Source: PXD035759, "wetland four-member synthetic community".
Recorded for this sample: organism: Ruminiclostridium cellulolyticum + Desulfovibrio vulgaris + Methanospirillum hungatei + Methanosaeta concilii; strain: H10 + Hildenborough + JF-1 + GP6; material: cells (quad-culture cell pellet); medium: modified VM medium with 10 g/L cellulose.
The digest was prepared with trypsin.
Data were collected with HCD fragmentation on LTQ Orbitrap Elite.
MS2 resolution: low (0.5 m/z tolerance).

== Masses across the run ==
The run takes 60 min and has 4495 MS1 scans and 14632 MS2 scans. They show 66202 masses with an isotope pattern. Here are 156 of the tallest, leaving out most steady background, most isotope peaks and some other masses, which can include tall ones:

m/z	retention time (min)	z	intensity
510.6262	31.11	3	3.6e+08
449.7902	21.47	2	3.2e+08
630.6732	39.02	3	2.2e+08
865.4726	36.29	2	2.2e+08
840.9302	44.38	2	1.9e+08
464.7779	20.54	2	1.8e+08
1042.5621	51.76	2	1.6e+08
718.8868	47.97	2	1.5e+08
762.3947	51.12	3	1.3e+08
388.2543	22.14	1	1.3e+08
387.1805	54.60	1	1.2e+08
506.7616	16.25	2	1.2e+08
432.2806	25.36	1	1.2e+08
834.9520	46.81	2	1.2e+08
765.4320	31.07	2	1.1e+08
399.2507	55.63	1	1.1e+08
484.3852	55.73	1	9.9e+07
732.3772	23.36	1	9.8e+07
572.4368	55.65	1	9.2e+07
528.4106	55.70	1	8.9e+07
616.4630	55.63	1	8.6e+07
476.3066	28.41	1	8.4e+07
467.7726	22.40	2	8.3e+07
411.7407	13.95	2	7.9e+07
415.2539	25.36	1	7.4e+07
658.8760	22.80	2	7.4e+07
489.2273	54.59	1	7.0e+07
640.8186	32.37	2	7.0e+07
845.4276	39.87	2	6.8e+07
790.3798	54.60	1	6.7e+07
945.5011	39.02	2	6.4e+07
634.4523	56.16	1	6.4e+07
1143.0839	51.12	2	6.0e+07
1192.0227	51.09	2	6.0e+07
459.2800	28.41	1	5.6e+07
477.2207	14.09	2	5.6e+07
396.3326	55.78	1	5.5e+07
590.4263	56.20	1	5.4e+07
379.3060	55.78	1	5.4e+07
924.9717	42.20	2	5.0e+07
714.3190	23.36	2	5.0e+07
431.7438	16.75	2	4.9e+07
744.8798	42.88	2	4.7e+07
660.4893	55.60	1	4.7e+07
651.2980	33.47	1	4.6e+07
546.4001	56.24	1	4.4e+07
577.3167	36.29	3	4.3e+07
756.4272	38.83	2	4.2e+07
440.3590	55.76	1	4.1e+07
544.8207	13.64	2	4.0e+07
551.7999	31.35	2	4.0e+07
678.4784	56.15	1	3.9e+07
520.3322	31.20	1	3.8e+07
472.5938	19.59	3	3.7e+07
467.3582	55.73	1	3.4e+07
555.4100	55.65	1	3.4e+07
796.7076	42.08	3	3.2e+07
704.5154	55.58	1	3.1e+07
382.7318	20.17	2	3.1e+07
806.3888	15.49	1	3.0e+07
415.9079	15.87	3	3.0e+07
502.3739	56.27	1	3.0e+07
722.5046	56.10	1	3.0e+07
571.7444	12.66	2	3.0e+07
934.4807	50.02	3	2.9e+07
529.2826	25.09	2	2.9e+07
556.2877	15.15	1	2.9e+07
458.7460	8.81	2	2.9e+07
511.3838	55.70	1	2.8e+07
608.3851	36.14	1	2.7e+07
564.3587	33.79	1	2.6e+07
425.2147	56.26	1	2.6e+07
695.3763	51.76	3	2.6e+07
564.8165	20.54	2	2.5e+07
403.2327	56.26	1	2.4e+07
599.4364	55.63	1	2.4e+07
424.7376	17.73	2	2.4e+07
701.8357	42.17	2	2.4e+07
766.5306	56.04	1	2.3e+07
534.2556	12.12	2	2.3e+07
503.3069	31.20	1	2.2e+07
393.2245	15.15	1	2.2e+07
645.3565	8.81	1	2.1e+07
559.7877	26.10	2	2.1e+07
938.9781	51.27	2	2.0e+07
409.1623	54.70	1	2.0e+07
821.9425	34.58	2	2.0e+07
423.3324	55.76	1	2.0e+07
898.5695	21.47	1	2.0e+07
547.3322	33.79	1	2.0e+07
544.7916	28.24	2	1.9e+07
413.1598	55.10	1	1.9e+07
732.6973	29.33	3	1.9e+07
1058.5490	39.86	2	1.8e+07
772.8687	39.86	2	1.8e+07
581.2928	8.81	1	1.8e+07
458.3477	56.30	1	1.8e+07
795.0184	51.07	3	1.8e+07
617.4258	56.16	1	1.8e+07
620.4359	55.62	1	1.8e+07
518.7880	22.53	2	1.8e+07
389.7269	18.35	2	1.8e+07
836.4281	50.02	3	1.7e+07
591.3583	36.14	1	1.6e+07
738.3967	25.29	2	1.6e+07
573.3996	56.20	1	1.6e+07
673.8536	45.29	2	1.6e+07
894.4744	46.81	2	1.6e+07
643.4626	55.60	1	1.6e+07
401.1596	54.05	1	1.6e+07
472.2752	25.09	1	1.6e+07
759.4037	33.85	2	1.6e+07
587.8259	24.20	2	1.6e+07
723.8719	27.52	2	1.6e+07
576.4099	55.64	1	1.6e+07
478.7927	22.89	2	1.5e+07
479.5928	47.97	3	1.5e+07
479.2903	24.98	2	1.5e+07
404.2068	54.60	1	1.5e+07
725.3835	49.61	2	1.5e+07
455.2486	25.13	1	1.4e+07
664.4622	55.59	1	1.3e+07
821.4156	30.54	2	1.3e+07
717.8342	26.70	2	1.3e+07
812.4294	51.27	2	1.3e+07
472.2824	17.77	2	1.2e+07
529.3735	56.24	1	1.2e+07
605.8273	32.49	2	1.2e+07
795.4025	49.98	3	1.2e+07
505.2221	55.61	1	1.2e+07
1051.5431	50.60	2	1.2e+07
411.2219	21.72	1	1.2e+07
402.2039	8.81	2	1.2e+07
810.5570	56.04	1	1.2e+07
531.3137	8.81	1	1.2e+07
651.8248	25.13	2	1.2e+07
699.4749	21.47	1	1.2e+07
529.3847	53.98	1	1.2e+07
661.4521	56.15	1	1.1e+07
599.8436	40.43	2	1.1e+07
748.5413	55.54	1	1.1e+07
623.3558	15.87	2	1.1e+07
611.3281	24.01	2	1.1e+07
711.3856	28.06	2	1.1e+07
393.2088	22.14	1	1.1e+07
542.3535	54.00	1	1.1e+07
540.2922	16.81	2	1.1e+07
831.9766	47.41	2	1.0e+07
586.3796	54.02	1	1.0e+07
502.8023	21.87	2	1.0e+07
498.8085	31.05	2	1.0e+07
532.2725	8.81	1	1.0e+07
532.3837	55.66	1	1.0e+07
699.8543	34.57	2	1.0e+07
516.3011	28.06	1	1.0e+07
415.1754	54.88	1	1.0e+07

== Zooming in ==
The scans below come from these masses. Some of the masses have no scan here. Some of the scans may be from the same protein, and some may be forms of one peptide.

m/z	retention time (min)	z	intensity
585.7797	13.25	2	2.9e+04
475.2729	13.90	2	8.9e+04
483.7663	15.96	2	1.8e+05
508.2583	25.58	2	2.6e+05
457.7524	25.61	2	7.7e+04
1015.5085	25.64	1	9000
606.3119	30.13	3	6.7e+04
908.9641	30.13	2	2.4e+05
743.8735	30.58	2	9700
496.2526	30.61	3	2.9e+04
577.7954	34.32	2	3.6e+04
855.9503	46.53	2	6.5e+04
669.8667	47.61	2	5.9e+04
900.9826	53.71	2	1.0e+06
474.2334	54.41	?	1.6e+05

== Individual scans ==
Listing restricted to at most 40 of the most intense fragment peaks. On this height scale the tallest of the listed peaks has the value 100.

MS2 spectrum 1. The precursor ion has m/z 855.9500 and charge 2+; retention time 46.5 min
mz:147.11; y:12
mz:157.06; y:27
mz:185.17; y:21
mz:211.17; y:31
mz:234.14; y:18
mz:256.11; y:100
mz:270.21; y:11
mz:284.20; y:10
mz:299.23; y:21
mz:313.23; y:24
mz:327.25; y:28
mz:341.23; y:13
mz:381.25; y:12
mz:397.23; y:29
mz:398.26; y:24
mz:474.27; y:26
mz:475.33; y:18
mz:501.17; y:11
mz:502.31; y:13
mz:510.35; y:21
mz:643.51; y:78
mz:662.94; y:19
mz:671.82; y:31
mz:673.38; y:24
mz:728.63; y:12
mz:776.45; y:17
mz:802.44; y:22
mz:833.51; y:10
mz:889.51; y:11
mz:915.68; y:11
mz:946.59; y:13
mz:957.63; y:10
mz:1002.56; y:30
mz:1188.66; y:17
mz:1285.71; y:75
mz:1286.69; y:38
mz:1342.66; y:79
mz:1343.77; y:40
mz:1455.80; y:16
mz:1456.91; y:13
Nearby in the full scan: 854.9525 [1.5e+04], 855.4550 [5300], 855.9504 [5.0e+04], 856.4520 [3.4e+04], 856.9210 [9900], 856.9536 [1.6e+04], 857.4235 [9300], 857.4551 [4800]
Top hit: GVVLGPGESLEYIYSK
Estimated confidence: firm, 99%
Source protein: Shikimate kinase (aroK, B8I5U0)
What each peak is: 147.11 is y1; 234.14 is y2; 397.23 is y3; 510.35 is y4; 673.38 is y5; 802.44 is y6; 915.68 is y7; 1002.56 is y8; 1188.66 is y10; 1285.71 is y11; 643.51 is y11^2; 1342.66 is y12; 671.82 is y12^2; 1455.80 is y13; 728.63 is y13^2; 157.06 is b2; 256.11 is b3; 662.94 is y12-H2O^2; 341.23 is a4; 1286.69 is y11+i; 1343.77 is y12+i; 1456.91 is y13+i

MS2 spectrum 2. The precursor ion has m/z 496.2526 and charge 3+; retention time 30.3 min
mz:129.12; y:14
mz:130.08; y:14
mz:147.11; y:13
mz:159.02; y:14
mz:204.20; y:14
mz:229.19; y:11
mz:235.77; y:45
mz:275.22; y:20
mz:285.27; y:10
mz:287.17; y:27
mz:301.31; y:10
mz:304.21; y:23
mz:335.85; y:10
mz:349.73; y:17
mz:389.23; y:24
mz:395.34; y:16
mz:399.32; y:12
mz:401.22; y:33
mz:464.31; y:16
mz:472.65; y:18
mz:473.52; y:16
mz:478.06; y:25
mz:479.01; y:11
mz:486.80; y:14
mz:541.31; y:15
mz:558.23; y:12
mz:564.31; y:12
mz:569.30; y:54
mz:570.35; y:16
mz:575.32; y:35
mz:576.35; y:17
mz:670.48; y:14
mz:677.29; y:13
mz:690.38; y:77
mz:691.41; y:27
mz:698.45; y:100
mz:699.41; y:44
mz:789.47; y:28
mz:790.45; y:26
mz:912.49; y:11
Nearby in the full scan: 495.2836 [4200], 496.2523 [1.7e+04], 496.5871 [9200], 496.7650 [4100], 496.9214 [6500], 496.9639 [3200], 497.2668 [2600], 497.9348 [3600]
Top hit: FRPPAEVDWNAGK
Estimated confidence: firm, 99%
Source protein: RNA binding S1 domain protein (Ccel_3080, B8I046)
What each peak is: 147.11 is y1; 204.20 is y2; 275.22 is y3; 389.23 is y4; 575.32 is y5; 690.38 is y6; 789.47 is y7; 395.34 is y7^2; 670.48 is y12^2; 304.21 is b2; 401.22 is b3; 569.30 is b5; 285.27 is b5^2; 698.45 is b6; 349.73 is b6^2; 399.32 is b7^2; 912.49 is b8; 129.12 is y1-H2O; 130.08 is y1-NH3; 287.17 is b2-NH3; 159.02 is W immonium; 570.35 is b5+i; 576.35 is y5+i; 691.41 is y6+i; 699.41 is b6+i

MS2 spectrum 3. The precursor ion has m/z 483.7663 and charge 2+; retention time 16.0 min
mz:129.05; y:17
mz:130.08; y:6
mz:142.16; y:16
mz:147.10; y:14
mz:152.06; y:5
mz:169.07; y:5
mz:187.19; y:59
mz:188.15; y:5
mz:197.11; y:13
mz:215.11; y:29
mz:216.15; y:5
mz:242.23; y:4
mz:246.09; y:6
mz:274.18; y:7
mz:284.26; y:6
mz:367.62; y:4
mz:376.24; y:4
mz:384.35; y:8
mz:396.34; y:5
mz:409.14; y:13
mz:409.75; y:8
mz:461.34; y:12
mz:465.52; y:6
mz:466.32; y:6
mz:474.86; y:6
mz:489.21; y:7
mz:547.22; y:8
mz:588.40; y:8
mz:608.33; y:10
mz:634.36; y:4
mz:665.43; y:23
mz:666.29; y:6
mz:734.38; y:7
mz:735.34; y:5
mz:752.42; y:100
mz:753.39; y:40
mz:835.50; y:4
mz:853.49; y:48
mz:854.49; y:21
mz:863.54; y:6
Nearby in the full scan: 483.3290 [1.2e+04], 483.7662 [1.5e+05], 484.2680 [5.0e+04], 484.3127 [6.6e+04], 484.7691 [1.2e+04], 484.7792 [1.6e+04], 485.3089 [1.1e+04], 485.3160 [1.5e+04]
Top hit: ITSGFGGTVK
Estimated confidence: firm, 99%
Source protein: Toxin YqcG C-terminal domain-containing protein (Ccel_1492, B8I219)
What each peak is: 147.10 is y1; 246.09 is y2; 461.34 is y5; 608.33 is y6; 665.43 is y7; 752.42 is y8; 853.49 is y9; 215.11 is b2; 129.05 is y1-H2O; 734.38 is y8-H2O; 835.50 is y9-H2O; 197.11 is b2-H2O; 284.26 is b3-H2O; 187.19 is a2; 274.18 is a3; 474.86 is p-H2O^2; 666.29 is y7+i; 753.39 is y8+i; 854.49 is y9+i

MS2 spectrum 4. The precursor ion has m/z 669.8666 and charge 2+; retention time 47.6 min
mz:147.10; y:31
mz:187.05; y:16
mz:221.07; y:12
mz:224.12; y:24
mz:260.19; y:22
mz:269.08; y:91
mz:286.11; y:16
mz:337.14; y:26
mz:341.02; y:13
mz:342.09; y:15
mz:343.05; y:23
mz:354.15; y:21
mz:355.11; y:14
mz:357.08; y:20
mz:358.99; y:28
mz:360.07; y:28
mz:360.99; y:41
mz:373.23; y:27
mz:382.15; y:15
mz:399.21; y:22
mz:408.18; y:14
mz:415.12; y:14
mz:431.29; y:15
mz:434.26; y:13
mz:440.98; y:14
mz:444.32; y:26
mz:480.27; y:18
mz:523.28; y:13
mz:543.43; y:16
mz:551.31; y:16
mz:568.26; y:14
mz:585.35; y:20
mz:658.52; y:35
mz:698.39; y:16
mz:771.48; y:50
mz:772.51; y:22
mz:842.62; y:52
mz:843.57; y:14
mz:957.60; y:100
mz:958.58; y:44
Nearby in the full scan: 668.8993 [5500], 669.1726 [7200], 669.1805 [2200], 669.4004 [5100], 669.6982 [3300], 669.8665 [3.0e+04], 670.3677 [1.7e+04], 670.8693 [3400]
Top hit: no confident match

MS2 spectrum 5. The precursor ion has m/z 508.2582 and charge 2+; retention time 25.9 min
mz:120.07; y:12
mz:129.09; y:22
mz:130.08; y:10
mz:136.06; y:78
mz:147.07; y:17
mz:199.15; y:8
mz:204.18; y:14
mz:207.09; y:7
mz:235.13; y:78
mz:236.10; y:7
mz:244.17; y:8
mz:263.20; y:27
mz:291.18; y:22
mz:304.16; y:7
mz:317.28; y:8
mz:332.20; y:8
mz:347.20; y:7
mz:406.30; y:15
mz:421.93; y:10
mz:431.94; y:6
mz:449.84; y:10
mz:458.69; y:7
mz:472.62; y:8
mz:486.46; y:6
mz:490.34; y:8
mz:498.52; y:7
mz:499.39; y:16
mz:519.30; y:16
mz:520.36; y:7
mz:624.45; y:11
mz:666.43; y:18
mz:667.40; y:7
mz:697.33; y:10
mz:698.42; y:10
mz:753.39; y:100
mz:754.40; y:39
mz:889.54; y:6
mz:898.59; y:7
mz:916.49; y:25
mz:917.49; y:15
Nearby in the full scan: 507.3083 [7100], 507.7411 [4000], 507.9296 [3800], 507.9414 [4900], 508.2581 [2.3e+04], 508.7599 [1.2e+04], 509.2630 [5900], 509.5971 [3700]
Top hit: VYSFIDSGK
Estimated confidence: firm, 99%
Source protein: N-acetylglucosaminyldiphosphoundecaprenol N-acetyl-beta-D-mannosaminyltransferase (Ccel_2921, B8I8B5)
What each peak is: 147.07 is y1; 204.18 is y2; 291.18 is y3; 406.30 is y4; 519.30 is y5; 666.43 is y6; 753.39 is y7; 916.49 is y8; 458.69 is y8^2; 263.20 is b2; 129.09 is y1-H2O; 898.59 is y8-H2O; 449.84 is y8-H2O^2; 332.20 is b3-H2O; 235.13 is a2; 499.39 is p-H2O^2; 120.07 is F immonium; 136.06 is Y immonium; 520.36 is y5+i; 667.40 is y6+i; 754.40 is y7+i; 917.49 is y8+i

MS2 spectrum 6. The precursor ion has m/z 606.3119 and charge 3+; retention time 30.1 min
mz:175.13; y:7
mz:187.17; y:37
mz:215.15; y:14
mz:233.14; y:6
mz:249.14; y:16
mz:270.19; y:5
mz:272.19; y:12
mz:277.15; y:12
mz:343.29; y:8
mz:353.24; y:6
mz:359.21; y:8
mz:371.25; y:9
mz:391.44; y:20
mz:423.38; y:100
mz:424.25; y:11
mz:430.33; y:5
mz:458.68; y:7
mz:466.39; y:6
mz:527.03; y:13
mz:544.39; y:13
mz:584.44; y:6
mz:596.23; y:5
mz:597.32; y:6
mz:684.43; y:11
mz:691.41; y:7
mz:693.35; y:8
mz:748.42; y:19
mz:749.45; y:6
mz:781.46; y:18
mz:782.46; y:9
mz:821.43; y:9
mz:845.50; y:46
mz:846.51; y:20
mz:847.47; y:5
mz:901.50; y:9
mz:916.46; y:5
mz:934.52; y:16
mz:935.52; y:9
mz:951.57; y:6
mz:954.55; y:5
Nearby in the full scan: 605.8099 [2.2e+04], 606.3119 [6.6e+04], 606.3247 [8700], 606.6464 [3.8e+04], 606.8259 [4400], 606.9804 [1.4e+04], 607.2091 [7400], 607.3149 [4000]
Top hit: TIGVLTSGGDAPGM(ox)NAAIR
Estimated confidence: firm, 99%
Source protein: ATP-dependent 6-phosphofructokinase (pfkA, B8I6U8)
What each peak is: 175.13 is y1; 359.21 is y3; 430.33 is y4; 544.39 is y5; 691.41 is y6; 748.42 is y7; 845.50 is y8; 423.38 is y8^2; 916.46 is y9; 458.68 is y9^2; 215.15 is b2; 272.19 is b3; 371.25 is b4; 901.50 is b10; 270.19 is y2-H2O; 353.24 is b4-H2O; 466.39 is b5-H2O; 954.55 is b11-H2O; 187.17 is a2; 343.29 is a4; 749.45 is y7+i; 846.51 is y8+i

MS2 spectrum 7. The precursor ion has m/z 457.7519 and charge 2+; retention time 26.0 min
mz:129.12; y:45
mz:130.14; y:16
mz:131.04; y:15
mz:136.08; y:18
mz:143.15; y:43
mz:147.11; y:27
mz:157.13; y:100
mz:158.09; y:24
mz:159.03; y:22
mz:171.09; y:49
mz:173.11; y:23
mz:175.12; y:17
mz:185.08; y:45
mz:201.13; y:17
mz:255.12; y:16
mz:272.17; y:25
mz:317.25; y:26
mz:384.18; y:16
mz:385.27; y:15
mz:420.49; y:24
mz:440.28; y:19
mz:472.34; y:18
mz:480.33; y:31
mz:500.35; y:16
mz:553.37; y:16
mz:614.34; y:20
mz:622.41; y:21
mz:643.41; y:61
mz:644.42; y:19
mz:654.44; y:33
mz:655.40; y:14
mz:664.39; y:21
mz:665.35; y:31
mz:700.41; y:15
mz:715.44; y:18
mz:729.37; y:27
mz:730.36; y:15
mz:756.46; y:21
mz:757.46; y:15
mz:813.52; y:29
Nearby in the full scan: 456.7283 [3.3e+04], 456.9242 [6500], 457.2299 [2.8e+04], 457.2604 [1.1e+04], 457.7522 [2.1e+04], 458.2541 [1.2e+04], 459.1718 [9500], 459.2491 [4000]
Top hit: TGIYYGLK
Estimated confidence: firm, 99%
Source protein: ATP-dependent 6-phosphofructokinase (pfkA, B8I6U8)
What each peak is: 147.11 is y1; 317.25 is y3; 480.33 is y4; 643.41 is y5; 756.46 is y6; 813.52 is y7; 272.17 is b3; 129.12 is y1-H2O; 136.08 is Y immonium; 644.42 is y5+i

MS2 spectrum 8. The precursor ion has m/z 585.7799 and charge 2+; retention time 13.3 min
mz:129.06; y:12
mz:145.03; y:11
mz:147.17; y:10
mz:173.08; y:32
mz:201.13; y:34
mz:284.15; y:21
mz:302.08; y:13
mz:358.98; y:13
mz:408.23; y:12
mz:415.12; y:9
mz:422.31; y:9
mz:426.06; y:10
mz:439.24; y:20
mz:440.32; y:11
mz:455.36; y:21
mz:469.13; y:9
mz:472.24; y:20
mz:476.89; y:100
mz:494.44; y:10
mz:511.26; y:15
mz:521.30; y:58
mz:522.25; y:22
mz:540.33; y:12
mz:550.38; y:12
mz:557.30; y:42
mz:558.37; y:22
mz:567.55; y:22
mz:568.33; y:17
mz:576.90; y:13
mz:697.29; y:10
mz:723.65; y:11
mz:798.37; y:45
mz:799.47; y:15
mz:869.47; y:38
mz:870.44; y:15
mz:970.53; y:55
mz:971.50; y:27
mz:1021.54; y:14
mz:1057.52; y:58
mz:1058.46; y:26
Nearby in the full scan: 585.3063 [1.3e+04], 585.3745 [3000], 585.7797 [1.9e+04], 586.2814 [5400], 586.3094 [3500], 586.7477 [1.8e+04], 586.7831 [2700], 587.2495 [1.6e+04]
Top hit: ISTATEEYEK
Estimated confidence: firm, 99%
Source protein: Toxin YqcG C-terminal domain-containing protein (Ccel_1492, B8I219)
What each peak is: 147.17 is y1; 439.24 is y3; 568.33 is y4; 697.29 is y5; 798.37 is y6; 869.47 is y7; 970.53 is y8; 1057.52 is y9; 201.13 is b2; 302.08 is b3; 129.06 is y1-H2O; 422.31 is y3-NH3; 550.38 is y4-H2O; 476.89 is y8-H2O^2; 284.15 is b3-H2O; 173.08 is a2; 576.90 is p-H2O^2; 799.47 is y6+i; 870.44 is y7+i; 971.50 is y8+i; 1058.46 is y9+i

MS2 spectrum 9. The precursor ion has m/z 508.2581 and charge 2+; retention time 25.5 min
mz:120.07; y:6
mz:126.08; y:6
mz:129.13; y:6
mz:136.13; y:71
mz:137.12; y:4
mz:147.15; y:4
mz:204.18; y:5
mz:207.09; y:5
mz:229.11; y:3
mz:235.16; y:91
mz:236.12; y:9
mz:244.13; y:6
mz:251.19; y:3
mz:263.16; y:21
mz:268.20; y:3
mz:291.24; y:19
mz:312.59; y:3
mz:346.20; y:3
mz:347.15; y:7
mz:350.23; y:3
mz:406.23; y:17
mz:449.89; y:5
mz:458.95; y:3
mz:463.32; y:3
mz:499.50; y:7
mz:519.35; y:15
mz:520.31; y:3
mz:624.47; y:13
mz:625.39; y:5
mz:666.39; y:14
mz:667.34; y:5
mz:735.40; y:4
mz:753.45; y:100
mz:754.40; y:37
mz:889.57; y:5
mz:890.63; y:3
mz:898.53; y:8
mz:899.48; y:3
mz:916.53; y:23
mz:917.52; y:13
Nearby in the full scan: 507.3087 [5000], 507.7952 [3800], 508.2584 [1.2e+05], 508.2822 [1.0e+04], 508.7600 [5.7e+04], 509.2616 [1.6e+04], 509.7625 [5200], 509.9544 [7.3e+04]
The same precursor as scan 5 and at about the same time. Recurring here: that scan's y2, y3, y4, y5, y6, y7, y8 and y8^2.
Top hit: VYSFIDSGK
Estimated confidence: firm, 99%
Source protein: N-acetylglucosaminyldiphosphoundecaprenol N-acetyl-beta-D-mannosaminyltransferase (Ccel_2921, B8I8B5)
What each peak is: 147.15 is y1; 204.18 is y2; 291.24 is y3; 406.23 is y4; 519.35 is y5; 666.39 is y6; 753.45 is y7; 916.53 is y8; 458.95 is y8^2; 263.16 is b2; 350.23 is b3; 129.13 is y1-H2O; 735.40 is y7-H2O; 898.53 is y8-H2O; 235.16 is a2; 499.50 is p-H2O^2; 120.07 is F immonium; 136.13 is Y immonium; 520.31 is y5+i; 667.34 is y6+i; 754.40 is y7+i; 917.52 is y8+i

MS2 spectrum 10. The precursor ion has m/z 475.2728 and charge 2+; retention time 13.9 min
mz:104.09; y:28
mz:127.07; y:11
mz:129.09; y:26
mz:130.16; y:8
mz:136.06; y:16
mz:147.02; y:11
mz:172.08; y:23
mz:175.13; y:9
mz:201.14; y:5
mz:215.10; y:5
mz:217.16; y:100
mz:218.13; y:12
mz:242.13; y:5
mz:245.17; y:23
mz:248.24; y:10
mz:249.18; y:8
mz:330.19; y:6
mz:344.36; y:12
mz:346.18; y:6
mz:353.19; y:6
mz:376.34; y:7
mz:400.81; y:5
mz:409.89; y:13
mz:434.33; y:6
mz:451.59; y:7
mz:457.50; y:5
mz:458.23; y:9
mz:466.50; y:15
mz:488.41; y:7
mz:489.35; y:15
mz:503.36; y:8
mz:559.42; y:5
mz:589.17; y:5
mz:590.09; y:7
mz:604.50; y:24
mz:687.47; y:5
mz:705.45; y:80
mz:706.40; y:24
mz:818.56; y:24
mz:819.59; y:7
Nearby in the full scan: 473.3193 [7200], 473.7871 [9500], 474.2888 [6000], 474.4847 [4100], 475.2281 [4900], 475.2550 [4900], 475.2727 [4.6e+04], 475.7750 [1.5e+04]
Top hit: MLTDLKTK
Estimated confidence: firm, 99%
Source protein: Toxin YqcG C-terminal domain-containing protein (Ccel_1492, B8I219)
What each peak is: 147.02 is y1; 248.24 is y2; 376.34 is y3; 489.35 is y4; 604.50 is y5; 705.45 is y6; 353.19 is y6^2; 818.56 is y7; 409.89 is y7^2; 245.17 is b2; 346.18 is b3; 129.09 is y1-H2O; 687.47 is y6-H2O; 344.36 is y6-H2O^2; 400.81 is y7-H2O^2; 217.16 is a2; 466.50 is p-H2O^2; 706.40 is y6+i; 819.59 is y7+i

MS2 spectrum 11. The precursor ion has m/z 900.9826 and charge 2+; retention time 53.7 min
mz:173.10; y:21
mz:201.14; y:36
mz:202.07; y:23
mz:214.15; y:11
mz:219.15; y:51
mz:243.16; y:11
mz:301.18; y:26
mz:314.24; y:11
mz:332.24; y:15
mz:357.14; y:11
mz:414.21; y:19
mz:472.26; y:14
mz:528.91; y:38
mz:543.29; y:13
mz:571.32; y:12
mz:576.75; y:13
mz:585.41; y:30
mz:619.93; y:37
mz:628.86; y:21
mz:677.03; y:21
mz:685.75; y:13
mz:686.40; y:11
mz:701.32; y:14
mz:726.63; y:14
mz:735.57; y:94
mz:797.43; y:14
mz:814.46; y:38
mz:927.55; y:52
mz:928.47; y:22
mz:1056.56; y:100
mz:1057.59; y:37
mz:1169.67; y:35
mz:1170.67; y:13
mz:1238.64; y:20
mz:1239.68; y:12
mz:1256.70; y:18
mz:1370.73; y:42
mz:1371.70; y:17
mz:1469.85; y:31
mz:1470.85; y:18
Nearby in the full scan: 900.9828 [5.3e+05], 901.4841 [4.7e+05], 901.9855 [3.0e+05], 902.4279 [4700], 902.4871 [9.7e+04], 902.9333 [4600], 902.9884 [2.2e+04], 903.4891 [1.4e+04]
Top hit: KDIDNDLLELSNVLSI
Estimated confidence: firm, 99%
Source protein: ATP-dependent 6-phosphofructokinase (pfkA, B8I6U8)
What each peak is: 219.15 is y2; 332.24 is y3; 357.14 is b3; 472.26 is b4; 701.32 is b6; 814.46 is b7; 927.55 is b8; 1056.56 is b9; 528.91 is b9^2; 1169.67 is b10; 585.41 is b10^2; 1256.70 is b11; 628.86 is b11^2; 1370.73 is b12; 1469.85 is b13; 735.57 is b13^2; 201.14 is y2-H2O; 314.24 is y3-H2O; 797.43 is b7-NH3; 1238.64 is b11-H2O; 928.47 is b8+i; 1057.59 is b9+i; 1170.67 is b10+i; 1371.70 is b12+i; 1470.85 is b13+i

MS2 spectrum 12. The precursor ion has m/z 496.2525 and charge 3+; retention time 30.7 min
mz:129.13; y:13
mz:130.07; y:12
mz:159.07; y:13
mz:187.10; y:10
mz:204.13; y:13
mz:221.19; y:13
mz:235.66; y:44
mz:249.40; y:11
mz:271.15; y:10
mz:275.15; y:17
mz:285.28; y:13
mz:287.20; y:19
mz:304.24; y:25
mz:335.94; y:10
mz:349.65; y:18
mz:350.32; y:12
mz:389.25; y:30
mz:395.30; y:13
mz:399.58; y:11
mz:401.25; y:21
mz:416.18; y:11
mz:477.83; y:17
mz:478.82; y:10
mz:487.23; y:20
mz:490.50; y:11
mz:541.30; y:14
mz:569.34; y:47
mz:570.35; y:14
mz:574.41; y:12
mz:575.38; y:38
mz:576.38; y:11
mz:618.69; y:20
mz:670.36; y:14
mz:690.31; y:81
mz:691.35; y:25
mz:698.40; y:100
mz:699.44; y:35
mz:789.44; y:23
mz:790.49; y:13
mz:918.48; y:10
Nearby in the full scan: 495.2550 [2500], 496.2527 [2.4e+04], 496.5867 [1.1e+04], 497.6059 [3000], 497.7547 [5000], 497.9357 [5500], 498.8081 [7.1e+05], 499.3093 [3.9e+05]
The same precursor as scan 2 and at about the same time. The peaks in common include that scan's y2, y3, y4, y5, y6, y7, y7^2 and y12^2.
Top hit: FRPPAEVDWNAGK
Estimated confidence: firm, 99%
Source protein: RNA binding S1 domain protein (Ccel_3080, B8I046)
What each peak is: 204.13 is y2; 275.15 is y3; 389.25 is y4; 575.38 is y5; 690.31 is y6; 789.44 is y7; 395.30 is y7^2; 918.48 is y8; 670.36 is y12^2; 304.24 is b2; 401.25 is b3; 569.34 is b5; 285.28 is b5^2; 698.40 is b6; 349.65 is b6^2; 399.58 is b7^2; 129.13 is y1-H2O; 187.10 is y2-NH3; 287.20 is b2-NH3; 490.50 is p-H2O^3; 159.07 is W immonium; 570.35 is b5+i; 576.38 is y5+i; 691.35 is y6+i; 699.44 is b6+i; 790.49 is y7+i

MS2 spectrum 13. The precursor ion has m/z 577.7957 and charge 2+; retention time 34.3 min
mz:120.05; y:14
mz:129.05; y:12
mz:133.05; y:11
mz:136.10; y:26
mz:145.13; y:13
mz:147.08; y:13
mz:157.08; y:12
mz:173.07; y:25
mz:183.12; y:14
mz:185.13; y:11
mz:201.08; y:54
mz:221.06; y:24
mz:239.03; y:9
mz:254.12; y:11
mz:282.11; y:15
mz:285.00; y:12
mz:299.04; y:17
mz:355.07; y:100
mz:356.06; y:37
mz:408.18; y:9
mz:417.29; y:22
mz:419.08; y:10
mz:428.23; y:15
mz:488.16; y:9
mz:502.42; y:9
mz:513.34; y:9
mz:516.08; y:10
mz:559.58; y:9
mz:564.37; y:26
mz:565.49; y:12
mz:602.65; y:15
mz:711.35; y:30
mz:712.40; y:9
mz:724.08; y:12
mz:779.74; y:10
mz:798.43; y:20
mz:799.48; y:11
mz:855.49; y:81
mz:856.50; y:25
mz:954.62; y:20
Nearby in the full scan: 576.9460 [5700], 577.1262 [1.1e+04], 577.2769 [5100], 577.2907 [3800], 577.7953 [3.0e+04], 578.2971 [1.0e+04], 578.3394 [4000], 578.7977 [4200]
Top hit: EAVGSFFGNVK
Estimated confidence: firm, 99%
Source protein: Toxin YqcG C-terminal domain-containing protein (Ccel_1492, B8I219)
What each peak is: 147.08 is y1; 417.29 is y4; 564.37 is y5; 711.35 is y6; 798.43 is y7; 855.49 is y8; 428.23 is y8^2; 954.62 is y9; 513.34 is y10^2; 201.08 is b2; 129.05 is y1-H2O; 183.12 is b2-H2O; 282.11 is b3-H2O; 173.07 is a2; 120.05 is F immonium; 565.49 is y5+i; 712.40 is y6+i; 799.48 is y7+i; 856.50 is y8+i

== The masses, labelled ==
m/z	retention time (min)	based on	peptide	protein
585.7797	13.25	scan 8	ISTATEEYEK	Toxin YqcG C-terminal domain-containing protein (B8I219)
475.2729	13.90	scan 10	MLTDLKTK	Toxin YqcG C-terminal domain-containing protein (B8I219)
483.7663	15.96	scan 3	ITSGFGGTVK	Toxin YqcG C-terminal domain-containing protein (B8I219)
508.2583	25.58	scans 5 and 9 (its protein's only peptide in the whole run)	VYSFIDSGK	N-acetylglucosaminyldiphosphoundecaprenol N-acetyl-beta-D-mannosaminyltransferase (B8I8B5) (rests on one peptide)
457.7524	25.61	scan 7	TGIYYGLK	pfkA
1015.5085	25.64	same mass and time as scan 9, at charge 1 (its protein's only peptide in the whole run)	VYSFIDSGK	N-acetylglucosaminyldiphosphoundecaprenol N-acetyl-beta-D-mannosaminyltransferase (B8I8B5) (rests on one peptide)
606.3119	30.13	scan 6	TIGVLTSGGDAPGM(ox)NAAIR	pfkA
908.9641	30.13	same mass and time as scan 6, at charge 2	TIGVLTSGGDAPGM(ox)NAAIR	pfkA
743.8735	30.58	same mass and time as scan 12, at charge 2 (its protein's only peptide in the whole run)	FRPPAEVDWNAGK	RNA binding S1 domain protein (B8I046) (rests on one peptide)
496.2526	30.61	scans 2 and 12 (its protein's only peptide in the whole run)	FRPPAEVDWNAGK	RNA binding S1 domain protein (B8I046) (rests on one peptide)
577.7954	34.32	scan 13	EAVGSFFGNVK	Toxin YqcG C-terminal domain-containing protein (B8I219)
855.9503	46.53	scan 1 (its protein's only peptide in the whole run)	GVVLGPGESLEYIYSK	aroK (rests on one peptide)
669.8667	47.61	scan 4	unknown	-
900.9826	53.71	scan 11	KDIDNDLLELSNVLSI	pfkA
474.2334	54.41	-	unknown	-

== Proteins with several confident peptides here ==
- Scans 3, 8, 10 and 13: 4 peptides of Toxin YqcG C-terminal domain-containing protein (Ccel_1492, B8I219). These scans cover residues 72-79, 201-210, 507-516 and 908-918 of its 1343 residues.
- Scans 6, 7 and 11: 3 peptides of ATP-dependent 6-phosphofructokinase (pfkA, B8I6U8). These scans cover residues 6-24, 29-36 and 312-327 of its 327 residues.